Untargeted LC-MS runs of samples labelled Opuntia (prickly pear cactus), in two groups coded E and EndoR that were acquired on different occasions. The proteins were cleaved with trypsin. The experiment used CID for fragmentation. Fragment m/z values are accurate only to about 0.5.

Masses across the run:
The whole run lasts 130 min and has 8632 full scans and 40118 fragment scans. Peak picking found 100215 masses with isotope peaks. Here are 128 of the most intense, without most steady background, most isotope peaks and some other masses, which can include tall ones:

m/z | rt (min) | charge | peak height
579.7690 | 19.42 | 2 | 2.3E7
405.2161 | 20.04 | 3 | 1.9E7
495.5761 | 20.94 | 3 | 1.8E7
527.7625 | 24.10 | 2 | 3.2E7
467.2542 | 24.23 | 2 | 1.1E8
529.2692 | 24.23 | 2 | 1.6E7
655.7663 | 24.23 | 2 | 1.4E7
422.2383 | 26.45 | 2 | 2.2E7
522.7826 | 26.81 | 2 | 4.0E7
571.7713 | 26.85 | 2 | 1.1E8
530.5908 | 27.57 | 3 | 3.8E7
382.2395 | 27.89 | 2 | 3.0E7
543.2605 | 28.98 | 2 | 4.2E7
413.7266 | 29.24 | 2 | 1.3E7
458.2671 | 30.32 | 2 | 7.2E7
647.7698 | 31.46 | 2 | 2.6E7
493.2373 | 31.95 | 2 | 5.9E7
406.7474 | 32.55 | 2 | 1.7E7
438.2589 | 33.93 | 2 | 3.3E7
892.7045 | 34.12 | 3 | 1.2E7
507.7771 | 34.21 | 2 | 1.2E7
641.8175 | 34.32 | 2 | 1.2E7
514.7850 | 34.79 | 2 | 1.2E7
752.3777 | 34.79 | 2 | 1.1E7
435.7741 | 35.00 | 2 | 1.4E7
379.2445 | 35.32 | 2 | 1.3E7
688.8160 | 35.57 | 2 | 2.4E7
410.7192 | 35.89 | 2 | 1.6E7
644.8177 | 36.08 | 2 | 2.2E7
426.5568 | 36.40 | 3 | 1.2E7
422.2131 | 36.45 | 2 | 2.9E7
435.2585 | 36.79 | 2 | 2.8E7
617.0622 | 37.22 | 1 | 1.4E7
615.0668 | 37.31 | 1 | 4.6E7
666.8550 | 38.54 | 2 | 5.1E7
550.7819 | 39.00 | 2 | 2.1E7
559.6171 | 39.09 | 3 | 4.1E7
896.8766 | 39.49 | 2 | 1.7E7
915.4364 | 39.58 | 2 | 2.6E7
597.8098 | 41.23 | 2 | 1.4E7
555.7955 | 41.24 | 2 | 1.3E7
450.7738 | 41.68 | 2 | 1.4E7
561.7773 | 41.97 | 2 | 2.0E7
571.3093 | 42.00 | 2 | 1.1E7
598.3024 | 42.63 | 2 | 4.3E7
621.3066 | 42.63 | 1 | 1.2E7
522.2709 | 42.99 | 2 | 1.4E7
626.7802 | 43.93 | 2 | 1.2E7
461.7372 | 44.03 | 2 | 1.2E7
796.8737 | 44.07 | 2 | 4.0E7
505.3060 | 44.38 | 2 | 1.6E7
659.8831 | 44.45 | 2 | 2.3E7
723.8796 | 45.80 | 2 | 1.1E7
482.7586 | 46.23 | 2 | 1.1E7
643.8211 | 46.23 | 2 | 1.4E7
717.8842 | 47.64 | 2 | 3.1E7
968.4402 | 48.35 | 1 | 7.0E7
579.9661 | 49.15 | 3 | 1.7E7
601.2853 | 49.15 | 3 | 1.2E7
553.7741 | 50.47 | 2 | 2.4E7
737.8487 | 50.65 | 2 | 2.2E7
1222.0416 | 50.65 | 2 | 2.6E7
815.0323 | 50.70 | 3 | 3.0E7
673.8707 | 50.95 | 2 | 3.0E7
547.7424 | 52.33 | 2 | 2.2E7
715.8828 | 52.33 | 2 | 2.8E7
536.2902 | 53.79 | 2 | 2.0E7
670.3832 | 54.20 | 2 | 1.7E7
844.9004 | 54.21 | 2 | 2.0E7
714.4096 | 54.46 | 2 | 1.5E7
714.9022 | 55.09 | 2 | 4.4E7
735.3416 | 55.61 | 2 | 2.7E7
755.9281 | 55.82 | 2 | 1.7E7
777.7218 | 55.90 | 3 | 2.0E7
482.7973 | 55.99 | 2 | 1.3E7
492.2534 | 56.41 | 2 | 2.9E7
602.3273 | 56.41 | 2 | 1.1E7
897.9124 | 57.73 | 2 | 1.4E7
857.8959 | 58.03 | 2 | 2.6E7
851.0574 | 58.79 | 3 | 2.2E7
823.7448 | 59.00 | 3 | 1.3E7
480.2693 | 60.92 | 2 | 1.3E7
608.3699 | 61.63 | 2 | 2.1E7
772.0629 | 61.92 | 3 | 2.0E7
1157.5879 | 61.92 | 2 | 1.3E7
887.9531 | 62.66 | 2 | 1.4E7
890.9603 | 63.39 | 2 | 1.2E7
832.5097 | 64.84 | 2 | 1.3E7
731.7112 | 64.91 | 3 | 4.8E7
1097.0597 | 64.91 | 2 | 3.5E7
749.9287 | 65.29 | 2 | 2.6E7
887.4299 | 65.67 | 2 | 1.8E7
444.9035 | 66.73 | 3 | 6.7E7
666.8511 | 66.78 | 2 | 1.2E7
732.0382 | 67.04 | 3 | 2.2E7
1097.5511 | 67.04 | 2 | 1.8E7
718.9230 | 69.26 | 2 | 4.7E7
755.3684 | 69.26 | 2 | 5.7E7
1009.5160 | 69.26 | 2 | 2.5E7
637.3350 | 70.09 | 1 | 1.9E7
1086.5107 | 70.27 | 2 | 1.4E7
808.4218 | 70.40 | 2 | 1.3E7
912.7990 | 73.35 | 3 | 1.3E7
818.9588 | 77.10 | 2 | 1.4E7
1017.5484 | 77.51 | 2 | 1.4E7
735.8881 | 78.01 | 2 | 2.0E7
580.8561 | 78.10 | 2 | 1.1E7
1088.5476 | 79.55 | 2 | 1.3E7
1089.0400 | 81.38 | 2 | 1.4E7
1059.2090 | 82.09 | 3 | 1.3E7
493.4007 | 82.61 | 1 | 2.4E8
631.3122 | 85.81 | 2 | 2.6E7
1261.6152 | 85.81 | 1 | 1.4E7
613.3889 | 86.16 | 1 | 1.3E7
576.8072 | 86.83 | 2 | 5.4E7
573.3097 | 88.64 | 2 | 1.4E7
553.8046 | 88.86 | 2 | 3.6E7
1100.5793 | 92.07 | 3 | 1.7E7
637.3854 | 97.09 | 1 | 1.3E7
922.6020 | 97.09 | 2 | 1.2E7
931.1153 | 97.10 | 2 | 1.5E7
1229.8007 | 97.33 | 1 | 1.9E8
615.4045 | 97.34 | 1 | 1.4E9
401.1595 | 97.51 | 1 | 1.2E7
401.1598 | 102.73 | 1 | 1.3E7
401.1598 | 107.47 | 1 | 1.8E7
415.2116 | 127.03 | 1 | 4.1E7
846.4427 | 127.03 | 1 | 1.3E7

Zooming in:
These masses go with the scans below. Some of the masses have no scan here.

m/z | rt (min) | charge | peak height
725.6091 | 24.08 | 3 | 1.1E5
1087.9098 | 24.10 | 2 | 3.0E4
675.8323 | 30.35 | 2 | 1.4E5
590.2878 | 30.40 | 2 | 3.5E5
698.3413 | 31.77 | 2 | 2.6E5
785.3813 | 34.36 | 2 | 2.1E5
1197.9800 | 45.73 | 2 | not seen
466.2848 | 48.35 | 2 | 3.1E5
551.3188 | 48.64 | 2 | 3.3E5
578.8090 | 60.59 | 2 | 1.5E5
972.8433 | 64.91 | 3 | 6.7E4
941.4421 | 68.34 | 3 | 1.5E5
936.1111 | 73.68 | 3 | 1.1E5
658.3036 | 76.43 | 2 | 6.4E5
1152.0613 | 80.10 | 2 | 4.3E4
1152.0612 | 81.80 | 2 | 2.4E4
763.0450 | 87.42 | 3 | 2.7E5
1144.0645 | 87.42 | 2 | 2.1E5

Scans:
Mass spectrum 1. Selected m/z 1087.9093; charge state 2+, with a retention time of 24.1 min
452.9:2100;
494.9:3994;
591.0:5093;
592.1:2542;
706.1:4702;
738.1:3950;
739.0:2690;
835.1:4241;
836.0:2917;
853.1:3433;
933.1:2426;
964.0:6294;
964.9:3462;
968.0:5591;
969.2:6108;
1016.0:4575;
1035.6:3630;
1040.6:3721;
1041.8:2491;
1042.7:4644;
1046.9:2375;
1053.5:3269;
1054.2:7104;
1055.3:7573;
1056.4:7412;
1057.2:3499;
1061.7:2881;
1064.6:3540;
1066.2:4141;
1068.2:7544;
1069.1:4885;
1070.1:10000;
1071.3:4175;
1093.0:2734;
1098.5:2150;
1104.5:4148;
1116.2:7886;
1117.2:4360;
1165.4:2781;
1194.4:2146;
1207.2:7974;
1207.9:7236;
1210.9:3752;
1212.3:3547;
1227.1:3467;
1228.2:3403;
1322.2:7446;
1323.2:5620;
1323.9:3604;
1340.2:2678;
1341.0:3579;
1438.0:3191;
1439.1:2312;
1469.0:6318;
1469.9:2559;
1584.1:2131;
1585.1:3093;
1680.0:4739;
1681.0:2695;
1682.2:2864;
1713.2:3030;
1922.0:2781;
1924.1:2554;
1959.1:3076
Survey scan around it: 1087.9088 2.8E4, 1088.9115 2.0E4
Best match: HDLENEDDNEEEDEDEAK 99%
Annotation: b4 = 494.9; y5 = 591.0; y6 = 706.1; b6 = 738.1; y7 = 835.1; b7 = 853.1; y8 = 964.0; y8 M+1 = 964.9; b8 = 968.0; y9 = 1093.0; b10-NH3 = 1194.4; y10 = 1207.2; y11 = 1322.2; y11 M+1 = 1323.2; b11 = 1340.2; b14 = 1713.2

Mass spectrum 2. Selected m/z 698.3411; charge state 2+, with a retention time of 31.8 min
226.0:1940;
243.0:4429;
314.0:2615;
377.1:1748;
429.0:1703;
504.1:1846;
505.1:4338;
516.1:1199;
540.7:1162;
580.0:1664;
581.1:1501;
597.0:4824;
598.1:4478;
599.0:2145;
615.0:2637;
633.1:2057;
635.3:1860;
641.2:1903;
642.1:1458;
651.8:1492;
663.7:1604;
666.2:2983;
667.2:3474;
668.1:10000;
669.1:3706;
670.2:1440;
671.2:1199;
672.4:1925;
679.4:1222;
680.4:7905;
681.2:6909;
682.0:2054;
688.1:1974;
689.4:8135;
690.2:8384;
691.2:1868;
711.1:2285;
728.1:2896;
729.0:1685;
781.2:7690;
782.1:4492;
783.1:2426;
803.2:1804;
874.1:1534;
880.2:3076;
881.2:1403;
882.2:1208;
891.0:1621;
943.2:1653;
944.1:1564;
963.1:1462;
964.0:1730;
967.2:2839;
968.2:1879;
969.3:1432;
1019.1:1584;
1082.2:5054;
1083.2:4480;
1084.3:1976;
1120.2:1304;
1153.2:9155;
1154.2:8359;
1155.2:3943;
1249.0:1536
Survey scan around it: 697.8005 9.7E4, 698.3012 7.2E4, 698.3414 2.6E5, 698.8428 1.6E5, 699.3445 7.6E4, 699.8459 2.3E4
Best match: NQADSVIYQTEK 99%
Annotation: b2-NH3 = 226.0; b2 = 243.0; b3 = 314.0; y3 = 377.1; b4 = 429.0; y4 = 505.1; b5 = 516.1; b6-H2O = 597.0; b6 = 615.0; y11^2 = 641.2; y5 = 668.1; y5 M+1 = 669.1; prec-H2O^2 = 689.4; b7-NH3 = 711.1; b7 = 728.1; b7 M+1 = 729.0; y6 = 781.2; y6 M+1 = 782.1; b8-NH3 = 874.1; y7 = 880.2; y7 M+1 = 881.2; b8 = 891.0; y8 = 967.2; y8 M+1 = 968.2; b9 = 1019.1; y9 = 1082.2; b10 = 1120.2; y10 = 1153.2; y10 M+1 = 1154.2

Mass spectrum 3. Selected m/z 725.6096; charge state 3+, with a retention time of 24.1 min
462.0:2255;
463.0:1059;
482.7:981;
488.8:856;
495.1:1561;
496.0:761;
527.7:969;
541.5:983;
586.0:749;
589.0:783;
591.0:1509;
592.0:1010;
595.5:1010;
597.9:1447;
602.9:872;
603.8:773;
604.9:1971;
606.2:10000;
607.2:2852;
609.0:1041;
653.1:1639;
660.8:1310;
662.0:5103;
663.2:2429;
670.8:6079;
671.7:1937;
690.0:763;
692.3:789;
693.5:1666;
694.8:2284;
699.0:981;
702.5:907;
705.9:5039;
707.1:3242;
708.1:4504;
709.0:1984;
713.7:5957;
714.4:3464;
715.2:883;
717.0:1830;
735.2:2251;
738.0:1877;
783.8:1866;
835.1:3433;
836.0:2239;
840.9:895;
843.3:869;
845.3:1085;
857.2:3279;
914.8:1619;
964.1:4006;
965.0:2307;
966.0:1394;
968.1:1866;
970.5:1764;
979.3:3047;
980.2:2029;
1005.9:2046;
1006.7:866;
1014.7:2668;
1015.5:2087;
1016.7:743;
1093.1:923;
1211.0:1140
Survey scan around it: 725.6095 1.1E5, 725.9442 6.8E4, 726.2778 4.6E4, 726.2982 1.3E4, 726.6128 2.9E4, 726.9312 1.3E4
Same neutral mass as scan 1, at another charge and at about the same time. The peaks in common include scan 1's b4, b6, b8, y5, y6, y7, y8 and y9.
Best match: HDLENEDDNEEEDEDEAK 99%
Annotation: y4 = 462.0; y8^2 = 482.7; b4 = 495.1; b9^2 = 541.5; y5 = 591.0; b10^2 = 606.2; b5 = 609.0; y11^2 = 662.0; b11^2 = 670.8; y6 = 705.9; b12^2 = 735.2; b6 = 738.0; y13^2 or b13-H2O^2 = 783.8; y7 = 835.1; y7 M+1 = 836.0; y14^2 = 840.9; b14^2 = 857.2; b15^2 = 914.8; y8 = 964.1; y8 M+1 = 965.0; b8 = 968.1; b16^2 = 979.3; b17^2 = 1014.7; y9 = 1093.1

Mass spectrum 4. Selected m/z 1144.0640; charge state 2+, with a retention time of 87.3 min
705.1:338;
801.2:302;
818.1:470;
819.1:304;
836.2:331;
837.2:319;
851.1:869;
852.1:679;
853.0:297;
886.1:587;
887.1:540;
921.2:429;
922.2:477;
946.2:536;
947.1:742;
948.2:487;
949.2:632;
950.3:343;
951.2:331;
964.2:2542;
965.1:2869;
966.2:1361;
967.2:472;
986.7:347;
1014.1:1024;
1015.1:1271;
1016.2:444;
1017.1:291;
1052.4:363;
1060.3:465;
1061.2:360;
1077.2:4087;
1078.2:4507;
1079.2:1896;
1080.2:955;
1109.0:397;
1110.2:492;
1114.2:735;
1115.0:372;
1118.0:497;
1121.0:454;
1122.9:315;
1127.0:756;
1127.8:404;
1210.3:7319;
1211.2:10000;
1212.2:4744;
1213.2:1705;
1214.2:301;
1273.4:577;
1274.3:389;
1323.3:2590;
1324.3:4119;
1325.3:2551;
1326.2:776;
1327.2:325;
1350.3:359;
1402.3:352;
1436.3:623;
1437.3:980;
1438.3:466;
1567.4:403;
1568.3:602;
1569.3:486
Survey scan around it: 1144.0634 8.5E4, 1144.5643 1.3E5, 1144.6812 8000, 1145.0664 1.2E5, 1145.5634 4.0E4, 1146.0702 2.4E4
Best match: LAMQEFMILPVGASSFSEAMK 90%
Annotation: b7 = 851.1; y8 = 886.1; y17^2 = 922.2; b8-H2O = 946.2; b8-NH3 = 947.1; b8-NH3 M+1 = 948.2; b8 = 964.2; y10 = 1014.1; b9-NH3 = 1060.3; b9-NH3 M+1 = 1061.2; b9 = 1077.2; y12 = 1210.3; b11 = 1273.4; b11 M+1 = 1274.3; y13 = 1323.3

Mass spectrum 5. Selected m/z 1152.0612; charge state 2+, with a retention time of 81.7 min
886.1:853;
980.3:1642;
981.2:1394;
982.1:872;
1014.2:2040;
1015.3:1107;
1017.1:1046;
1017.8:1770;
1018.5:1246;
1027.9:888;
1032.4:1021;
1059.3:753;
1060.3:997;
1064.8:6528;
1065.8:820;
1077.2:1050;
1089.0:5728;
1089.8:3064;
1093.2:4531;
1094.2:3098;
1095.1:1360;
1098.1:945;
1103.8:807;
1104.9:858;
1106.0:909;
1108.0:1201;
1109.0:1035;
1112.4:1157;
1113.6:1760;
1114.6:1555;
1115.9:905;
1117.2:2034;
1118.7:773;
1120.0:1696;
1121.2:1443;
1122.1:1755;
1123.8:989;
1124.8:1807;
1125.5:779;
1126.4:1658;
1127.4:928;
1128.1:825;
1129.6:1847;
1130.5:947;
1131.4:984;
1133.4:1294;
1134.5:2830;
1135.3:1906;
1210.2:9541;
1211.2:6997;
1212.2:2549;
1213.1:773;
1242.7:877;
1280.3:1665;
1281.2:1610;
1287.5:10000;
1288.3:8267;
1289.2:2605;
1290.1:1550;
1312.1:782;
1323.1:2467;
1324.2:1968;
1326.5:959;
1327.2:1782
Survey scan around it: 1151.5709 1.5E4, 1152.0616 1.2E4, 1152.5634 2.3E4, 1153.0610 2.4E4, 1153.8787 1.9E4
Compared with scan 4, this peptide measures about 15.99 Da heavier. The peaks in common include scan 4's y8, y10 and y12. Moved by the same mass: scan 4's b8 to 980.3, b9 to 1093.2.
Best match: LAMQEFM[+15.9949]ILPVGASSFSEAMK 65% / LAM[+15.9949]QEFMILPVGASSFSEAMK 25%
Annotation for the leading candidate: y8 = 886.1; b8 = 980.3; y10 = 1014.2; y10 M+1 = 1015.3; b9 = 1093.2; b9 M+1 = 1094.2; y12 = 1210.2; y12 M+1 = 1211.2

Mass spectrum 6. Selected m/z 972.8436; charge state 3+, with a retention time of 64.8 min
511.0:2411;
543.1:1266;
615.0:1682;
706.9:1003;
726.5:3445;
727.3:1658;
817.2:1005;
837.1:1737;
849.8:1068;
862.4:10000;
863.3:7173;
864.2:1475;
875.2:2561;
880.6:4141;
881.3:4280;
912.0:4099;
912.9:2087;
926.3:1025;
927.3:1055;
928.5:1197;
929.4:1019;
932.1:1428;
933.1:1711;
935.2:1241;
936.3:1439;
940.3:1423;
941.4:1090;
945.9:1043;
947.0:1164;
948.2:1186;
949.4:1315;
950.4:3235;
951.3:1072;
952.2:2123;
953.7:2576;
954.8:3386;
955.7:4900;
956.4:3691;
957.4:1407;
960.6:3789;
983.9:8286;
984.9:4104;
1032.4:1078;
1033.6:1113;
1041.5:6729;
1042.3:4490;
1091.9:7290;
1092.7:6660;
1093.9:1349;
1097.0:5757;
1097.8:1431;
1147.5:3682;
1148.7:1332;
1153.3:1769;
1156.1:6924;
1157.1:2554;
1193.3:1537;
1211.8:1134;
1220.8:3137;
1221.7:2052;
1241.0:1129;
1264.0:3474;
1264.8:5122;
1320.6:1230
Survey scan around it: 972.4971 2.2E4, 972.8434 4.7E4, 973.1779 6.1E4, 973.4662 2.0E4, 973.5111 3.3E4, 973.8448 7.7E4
Best match: LYLSEQTDGSVPNTLVIANC[+57.0215]EIVKPR 90%
Annotation: y14^3 = 543.1; y15^2 = 862.4; y16^2 = 912.0; b8 = 950.4; b8 M+1 = 951.3; y17^2 = 955.7; y18^2 = 983.9; y19^2 = 1041.5; y20^2 = 1091.9; b21^2 = 1153.3; y21^2 = 1156.1; y22^2 = 1220.8; y23^2 = 1264.0; y24^2 = 1320.6

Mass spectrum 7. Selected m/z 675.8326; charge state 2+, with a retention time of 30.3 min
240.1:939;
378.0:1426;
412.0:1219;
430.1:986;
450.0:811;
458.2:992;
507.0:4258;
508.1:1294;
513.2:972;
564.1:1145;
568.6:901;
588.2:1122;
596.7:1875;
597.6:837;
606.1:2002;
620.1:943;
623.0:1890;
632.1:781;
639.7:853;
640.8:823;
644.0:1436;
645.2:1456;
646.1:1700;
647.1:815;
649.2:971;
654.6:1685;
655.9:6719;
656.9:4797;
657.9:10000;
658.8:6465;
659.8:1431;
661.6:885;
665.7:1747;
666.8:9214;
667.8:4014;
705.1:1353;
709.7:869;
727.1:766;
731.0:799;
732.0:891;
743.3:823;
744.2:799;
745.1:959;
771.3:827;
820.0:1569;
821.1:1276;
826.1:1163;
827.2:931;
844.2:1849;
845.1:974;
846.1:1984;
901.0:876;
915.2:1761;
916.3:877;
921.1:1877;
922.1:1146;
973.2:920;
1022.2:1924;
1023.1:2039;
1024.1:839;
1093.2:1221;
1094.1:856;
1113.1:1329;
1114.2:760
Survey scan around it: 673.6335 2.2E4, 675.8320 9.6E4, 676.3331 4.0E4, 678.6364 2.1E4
Best match: GTVATTDVVEAC[+57.0215]K 99%
Annotation: y3 = 378.0; b5-H2O = 412.0; b5 = 430.1; y4 = 507.0; y4 M+1 = 508.1; y11^2 = 596.7; y5 = 606.1; b7 = 646.1; b7 M+1 = 647.1; prec-H2O^2 = 666.8; y6 = 705.1; b8-H2O = 727.1; b8 = 745.1; b9-H2O = 826.1; b9 = 844.2; b9 M+1 = 845.1; y8 = 921.1; y8 M+1 = 922.1; b10 = 973.2; y9 = 1022.2

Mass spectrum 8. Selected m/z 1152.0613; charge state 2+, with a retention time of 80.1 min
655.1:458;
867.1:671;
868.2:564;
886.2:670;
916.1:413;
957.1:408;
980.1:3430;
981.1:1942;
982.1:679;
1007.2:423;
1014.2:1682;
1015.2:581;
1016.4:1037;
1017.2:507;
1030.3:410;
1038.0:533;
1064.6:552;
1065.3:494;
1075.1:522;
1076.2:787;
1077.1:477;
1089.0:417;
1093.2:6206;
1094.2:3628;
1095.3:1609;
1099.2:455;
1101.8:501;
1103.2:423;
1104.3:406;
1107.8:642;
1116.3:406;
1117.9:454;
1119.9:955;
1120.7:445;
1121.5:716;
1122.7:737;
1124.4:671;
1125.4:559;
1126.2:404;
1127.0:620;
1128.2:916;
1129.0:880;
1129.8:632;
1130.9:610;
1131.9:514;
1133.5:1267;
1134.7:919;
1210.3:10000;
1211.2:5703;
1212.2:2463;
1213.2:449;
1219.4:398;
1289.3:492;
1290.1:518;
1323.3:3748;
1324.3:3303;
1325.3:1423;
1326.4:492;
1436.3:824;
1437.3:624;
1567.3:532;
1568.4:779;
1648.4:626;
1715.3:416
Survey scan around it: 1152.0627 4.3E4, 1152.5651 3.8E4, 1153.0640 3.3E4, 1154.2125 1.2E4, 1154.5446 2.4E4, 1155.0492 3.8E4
Best match: LAM[+15.9949]QEFMILPVGASSFSEAMK 45% / LAMQEFM[+15.9949]ILPVGASSFSEAMK 45%
Annotation for the leading candidate: b7 = 867.1; y8 = 886.2; y9 = 957.1; b8 = 980.1; b8 M+1 = 981.1; y10 = 1014.2; y10 M+1 = 1015.2; a9 = 1065.3; b9-NH3 = 1076.2; b9-NH3 M+1 = 1077.1; b9 = 1093.2; b9 M+1 = 1094.2; y12 = 1210.3; y12 M+1 = 1211.2; b11 = 1289.3; y13 = 1323.3; y13 M+1 = 1324.3; y14 = 1436.3; y14 M+1 = 1437.3

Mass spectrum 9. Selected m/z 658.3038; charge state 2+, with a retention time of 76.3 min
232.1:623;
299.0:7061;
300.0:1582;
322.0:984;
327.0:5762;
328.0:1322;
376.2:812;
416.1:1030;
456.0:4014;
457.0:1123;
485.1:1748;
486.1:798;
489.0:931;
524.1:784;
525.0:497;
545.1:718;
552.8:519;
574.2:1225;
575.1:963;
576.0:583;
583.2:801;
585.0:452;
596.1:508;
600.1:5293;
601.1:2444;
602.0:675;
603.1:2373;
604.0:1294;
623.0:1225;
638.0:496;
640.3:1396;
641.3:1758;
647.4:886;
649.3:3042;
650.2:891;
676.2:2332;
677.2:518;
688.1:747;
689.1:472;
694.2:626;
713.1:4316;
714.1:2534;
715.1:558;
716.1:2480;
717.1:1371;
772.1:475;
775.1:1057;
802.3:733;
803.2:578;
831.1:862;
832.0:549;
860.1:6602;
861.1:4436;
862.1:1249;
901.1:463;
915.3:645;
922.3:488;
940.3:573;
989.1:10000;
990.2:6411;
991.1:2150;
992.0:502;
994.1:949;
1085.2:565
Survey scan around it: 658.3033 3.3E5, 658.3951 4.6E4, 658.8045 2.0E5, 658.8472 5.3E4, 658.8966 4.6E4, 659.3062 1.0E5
Best match: YYEFLDYFR 99%
Annotation: a2 = 299.0; y2 = 322.0; b2 = 327.0; b3 = 456.0; b3 M+1 = 457.0; y3 = 485.1; b4-H2O = 585.0; y4 = 600.1; y4 M+1 = 601.1; b4 = 603.1; prec-H2O^2 = 649.3; a5 = 688.1; y5 = 713.1; y5 M+1 = 714.1; b5 = 716.1; b5 M+1 = 717.1; b6 = 831.1; b6 M+1 = 832.0; y6 = 860.1; y6 M+1 = 861.1; y7 = 989.1; y7 M+1 = 990.2; b7 = 994.1

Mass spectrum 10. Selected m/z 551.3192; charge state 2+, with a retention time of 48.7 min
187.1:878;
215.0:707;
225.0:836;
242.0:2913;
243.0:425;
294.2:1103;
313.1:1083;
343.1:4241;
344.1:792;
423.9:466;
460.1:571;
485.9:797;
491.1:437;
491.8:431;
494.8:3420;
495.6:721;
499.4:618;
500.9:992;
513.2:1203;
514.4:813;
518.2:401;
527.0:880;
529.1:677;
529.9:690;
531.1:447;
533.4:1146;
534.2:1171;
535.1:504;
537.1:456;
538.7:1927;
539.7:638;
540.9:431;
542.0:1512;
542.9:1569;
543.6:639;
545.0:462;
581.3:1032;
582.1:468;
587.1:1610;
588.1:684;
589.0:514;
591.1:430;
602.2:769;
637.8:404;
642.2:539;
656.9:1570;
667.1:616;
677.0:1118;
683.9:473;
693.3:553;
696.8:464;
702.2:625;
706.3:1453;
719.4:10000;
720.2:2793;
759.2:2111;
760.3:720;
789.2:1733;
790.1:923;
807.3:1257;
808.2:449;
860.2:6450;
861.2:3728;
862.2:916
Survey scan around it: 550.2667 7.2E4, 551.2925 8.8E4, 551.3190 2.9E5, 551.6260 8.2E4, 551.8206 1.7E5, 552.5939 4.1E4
Best match: IQAFEGIPVK 99%
Annotation: b2-NH3 = 225.0; b2 = 242.0; b3 = 313.1; y3 = 343.1; b4 = 460.1; y9^2 = 494.8; y5 = 513.2; prec-H2O^2 = 542.0; y6 = 642.2; b7 = 759.2; b7 M+1 = 760.3; y7 = 789.2; y7 M+1 = 790.1; y8 = 860.2; y8 M+1 = 861.2

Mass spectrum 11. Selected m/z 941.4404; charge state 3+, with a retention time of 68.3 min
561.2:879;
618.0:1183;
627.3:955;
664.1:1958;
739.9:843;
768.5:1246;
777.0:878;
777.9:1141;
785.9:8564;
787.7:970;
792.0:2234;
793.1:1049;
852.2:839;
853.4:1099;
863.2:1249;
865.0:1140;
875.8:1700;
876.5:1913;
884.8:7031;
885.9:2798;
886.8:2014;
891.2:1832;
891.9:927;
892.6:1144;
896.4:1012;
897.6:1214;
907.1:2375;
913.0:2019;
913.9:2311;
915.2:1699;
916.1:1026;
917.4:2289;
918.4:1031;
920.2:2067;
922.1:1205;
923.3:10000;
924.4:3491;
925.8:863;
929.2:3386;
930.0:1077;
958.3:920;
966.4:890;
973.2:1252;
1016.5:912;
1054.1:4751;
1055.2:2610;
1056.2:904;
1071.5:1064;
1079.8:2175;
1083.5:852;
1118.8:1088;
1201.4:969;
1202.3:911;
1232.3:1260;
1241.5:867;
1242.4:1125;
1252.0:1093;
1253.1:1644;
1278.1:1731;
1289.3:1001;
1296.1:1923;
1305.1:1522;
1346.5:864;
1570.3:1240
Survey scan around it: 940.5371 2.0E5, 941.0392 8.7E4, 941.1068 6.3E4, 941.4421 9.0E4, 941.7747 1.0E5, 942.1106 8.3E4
Best match: FSQM[+15.9949]FHLM[+15.9949]PTPQGSFYVQNDIFR 90%
Annotation: y5 = 664.1; b6-NH3 = 777.0; y13^2 = 785.9; y6 = 792.0; y6 M+1 = 793.1; b15-H2O^2 or y15-H2O^2 = 875.8; y15^2 or b15^2 = 884.8; y7 = 891.2; b7 = 907.1; y16^2 = 958.3; b16^2 = 966.4; b8 = 1054.1; b8 M+1 = 1055.2; b18^2 = 1079.8; y18^2 = 1083.5; y9 = 1201.4; y9 M+1 = 1202.3

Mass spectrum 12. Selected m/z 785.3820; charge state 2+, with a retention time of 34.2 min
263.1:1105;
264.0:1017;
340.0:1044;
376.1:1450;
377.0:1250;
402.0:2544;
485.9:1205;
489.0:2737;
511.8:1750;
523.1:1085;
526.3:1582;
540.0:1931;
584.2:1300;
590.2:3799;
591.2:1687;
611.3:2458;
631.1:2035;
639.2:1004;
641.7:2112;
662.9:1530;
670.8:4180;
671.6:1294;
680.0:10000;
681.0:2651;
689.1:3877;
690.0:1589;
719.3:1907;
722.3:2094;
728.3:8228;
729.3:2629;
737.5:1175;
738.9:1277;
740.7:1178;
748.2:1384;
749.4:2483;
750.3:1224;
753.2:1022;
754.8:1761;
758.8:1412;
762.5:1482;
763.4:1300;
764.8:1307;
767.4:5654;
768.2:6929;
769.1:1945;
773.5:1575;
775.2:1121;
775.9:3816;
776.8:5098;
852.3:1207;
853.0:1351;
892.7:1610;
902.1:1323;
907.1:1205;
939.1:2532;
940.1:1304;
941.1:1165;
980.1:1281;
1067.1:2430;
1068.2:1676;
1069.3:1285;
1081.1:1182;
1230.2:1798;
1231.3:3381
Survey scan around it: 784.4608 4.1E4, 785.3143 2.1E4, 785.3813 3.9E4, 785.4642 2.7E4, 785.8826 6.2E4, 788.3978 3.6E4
Best match: NPQYQSYVTSPSAK 99%
Annotation: b3 = 340.0; y4 = 402.0; b4-NH3 = 485.9; y5 = 489.0; y6 = 590.2; y6 M+1 = 591.2; b5 = 631.1; y12-H2O^2 = 670.8; y12^2 = 680.0; y7 = 689.1; y13^2 = 728.3; prec-H2O^2 = 775.9; y8 = 852.3; y9 = 939.1; y9 M+1 = 940.1; b8 = 980.1; y10 = 1067.1; y10 M+1 = 1068.2; b9 = 1081.1; y11 = 1230.2

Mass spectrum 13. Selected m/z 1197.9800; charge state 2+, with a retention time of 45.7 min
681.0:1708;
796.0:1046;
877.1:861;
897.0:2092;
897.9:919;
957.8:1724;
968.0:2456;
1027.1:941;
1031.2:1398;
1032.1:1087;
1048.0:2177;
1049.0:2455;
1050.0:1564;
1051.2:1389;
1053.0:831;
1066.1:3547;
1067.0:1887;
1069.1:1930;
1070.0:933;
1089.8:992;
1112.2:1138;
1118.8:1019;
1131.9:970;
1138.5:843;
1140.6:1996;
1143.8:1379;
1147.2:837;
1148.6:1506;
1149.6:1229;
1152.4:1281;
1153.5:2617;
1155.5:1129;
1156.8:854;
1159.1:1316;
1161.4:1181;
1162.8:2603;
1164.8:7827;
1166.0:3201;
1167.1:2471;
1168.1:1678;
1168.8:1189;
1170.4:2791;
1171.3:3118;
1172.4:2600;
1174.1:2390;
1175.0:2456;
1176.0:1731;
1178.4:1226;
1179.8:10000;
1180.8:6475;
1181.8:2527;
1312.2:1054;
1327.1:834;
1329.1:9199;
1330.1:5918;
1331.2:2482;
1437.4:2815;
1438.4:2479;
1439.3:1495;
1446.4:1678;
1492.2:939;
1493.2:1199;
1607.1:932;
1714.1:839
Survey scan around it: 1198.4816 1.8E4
Best match: N[+0.9840]GGLTTEDNYPYTATDGSC[+57.0215]DDK 90%
Annotation: y6 = 681.0; y7 = 796.0; y8 = 897.0; y8 M+1 = 897.9; y9 = 968.0; b10-H2O = 1048.0; b10-NH3 = 1049.0; b10-NH3 M+1 = 1050.0; b10 = 1066.1; b10 M+1 = 1067.0; y10 = 1069.1; y10 M+1 = 1070.0; y12-NH3 = 1312.2; y12 = 1329.1; y12 M+1 = 1330.1; y13 = 1492.2

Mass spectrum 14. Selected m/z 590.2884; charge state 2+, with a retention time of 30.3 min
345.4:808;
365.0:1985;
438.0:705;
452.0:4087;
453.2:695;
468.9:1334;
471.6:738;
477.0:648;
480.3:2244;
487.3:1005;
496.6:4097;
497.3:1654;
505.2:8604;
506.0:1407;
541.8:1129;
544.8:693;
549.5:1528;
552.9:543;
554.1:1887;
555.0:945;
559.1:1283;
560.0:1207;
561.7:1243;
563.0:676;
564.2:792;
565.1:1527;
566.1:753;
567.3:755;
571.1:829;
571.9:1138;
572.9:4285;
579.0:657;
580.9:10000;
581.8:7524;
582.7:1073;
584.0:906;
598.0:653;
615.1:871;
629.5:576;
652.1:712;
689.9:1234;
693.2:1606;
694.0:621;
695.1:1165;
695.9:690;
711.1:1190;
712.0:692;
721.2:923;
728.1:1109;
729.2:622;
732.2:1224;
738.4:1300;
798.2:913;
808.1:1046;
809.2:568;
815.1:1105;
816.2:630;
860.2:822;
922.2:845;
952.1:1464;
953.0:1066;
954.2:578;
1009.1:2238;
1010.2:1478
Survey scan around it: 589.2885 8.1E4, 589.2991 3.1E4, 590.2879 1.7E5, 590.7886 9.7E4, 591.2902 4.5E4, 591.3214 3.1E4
Best match: GLSNDQISSMK 99%
Annotation: y3 = 365.0; y4 = 452.0; y4 M+1 = 453.2; y9^2 = 505.2; y10^2 = 561.7; y5 = 565.1; y5 M+1 = 566.1; prec-H2O^2 = 580.9; b6-NH3 = 598.0; b6 = 615.1; y6 = 693.2; y6 M+1 = 694.0; b7-NH3 = 711.1; b7-NH3 M+1 = 712.0; b7 = 728.1; b7 M+1 = 729.2; b8-NH3 = 798.2; y7 = 808.1; y7 M+1 = 809.2; y8 = 922.2

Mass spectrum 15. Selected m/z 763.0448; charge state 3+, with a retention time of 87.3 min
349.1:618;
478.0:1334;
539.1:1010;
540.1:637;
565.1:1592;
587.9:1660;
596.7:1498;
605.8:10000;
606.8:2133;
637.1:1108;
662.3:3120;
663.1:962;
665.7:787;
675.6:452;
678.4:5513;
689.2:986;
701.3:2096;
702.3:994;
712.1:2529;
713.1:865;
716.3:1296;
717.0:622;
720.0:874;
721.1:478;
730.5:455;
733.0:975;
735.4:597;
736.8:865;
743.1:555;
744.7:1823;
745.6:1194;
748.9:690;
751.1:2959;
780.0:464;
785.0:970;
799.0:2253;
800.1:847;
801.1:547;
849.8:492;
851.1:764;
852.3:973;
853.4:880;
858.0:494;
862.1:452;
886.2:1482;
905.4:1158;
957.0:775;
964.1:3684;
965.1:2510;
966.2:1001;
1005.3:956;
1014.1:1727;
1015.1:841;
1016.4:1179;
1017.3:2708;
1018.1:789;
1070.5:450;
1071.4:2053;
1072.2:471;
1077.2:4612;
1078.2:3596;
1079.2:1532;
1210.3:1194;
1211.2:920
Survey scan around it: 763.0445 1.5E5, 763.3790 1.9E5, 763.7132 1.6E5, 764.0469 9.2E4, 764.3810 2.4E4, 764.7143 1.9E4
The same neutral mass as scan 4, in a different charge state and at about the same time. The peaks in common include scan 4's b7, b8, b9, y8, y10 and y12.
Best match: LAMQEFMILPVGASSFSEAMK 99%
Annotation: y3 = 349.1; y4 = 478.0; y5 = 565.1; b10^2 = 587.9; y12-H2O^2 = 596.7; y12^2 = 605.8; b11^2 = 637.1; y13^2 = 662.3; b12^2 = 665.7; b13^2 = 701.3; y6 = 712.1; y6 M+1 = 713.1; b6 = 720.0; b6 M+1 = 721.1; b14^2 = 744.7; y7 = 799.0; y7 M+1 = 800.1; b7 = 851.1; y16^2 = 858.0; y8 = 886.2; b17^2 = 905.4; b8 = 964.1; b8 M+1 = 965.1; b19^2 = 1005.3; y10 = 1014.1; y10 M+1 = 1015.1; b9 = 1077.2; b9 M+1 = 1078.2; y12 = 1210.3; y12 M+1 = 1211.2

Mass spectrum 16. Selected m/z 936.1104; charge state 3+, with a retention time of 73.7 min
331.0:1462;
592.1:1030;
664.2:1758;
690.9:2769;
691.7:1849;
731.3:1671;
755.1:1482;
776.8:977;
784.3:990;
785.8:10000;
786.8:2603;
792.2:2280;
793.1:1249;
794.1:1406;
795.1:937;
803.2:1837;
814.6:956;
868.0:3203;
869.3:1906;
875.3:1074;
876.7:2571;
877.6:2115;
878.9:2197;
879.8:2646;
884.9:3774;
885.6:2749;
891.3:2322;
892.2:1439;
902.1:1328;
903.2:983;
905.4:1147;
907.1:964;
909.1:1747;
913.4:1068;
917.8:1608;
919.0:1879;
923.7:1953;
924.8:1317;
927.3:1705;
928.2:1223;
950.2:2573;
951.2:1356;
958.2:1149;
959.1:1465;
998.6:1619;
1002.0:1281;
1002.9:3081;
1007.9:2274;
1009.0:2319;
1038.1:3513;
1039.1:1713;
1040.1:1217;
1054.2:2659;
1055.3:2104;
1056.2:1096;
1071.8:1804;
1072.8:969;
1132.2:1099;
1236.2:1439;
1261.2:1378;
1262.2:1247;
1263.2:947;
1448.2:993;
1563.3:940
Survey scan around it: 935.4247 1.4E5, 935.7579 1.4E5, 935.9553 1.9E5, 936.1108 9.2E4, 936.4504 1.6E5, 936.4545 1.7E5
Compared with scan 11, this peptide measures about 15.99 Da lighter. Shared peaks include that scan's b7, y5, y6, y7 and y13^2. Shifted by that mass, divided by the ion's charge: that scan's b8 to 1038.1, b16^2 to 958.2, b18^2 to 1071.8, y16^2 to 950.2.
Best match: FSQM[+15.9949]FHLMPTPQGSFYVQNDIFR 90%
Annotation: y5 = 664.2; b12^2 = 731.3; y13^2 = 785.8; y6 = 792.2; y6 M+1 = 793.1; b6 = 794.1; b6 M+1 = 795.1; b14^2 = 803.2; b15-H2O^2 or b15-NH3^2 = 868.0; b15^2 = 876.7; y15^2 = 884.9; y7 = 891.3; y7 M+1 = 892.2; b7 = 907.1; y16^2 = 950.2; b16^2 = 958.2; b17^2 = 1007.9; b8 = 1038.1; b8 M+1 = 1039.1; y8 = 1054.2; y8 M+1 = 1055.3; b18^2 = 1071.8; b10 = 1236.2

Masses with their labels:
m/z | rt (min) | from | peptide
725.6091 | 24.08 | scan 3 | HDLENEDDNEEEDEDEAK
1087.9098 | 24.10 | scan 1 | HDLENEDDNEEEDEDEAK
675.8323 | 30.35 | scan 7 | GTVATTDVVEAC[+57.0215]K
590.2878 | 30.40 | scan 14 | GLSNDQISSMK
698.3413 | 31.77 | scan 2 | NQADSVIYQTEK
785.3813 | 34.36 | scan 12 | NPQYQSYVTSPSAK
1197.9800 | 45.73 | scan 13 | N[+0.9840]GGLTTEDNYPYTATDGSC[+57.0215]DDK
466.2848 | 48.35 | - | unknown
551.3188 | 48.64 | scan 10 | IQAFEGIPVK
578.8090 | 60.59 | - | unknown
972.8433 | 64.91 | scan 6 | LYLSEQTDGSVPNTLVIANC[+57.0215]EIVKPR
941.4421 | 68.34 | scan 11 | FSQM[+15.9949]FHLM[+15.9949]PTPQGSFYVQNDIFR
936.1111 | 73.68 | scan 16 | FSQM[+15.9949]FHLMPTPQGSFYVQNDIFR
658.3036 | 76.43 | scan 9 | YYEFLDYFR
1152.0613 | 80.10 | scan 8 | LAM[+15.9949]QEFMILPVGASSFSEAMK (site uncertain)
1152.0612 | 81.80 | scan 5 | LAMQEFM[+15.9949]ILPVGASSFSEAMK (site uncertain)
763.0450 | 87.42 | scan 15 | LAMQEFMILPVGASSFSEAMK
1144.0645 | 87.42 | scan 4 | LAMQEFMILPVGASSFSEAMK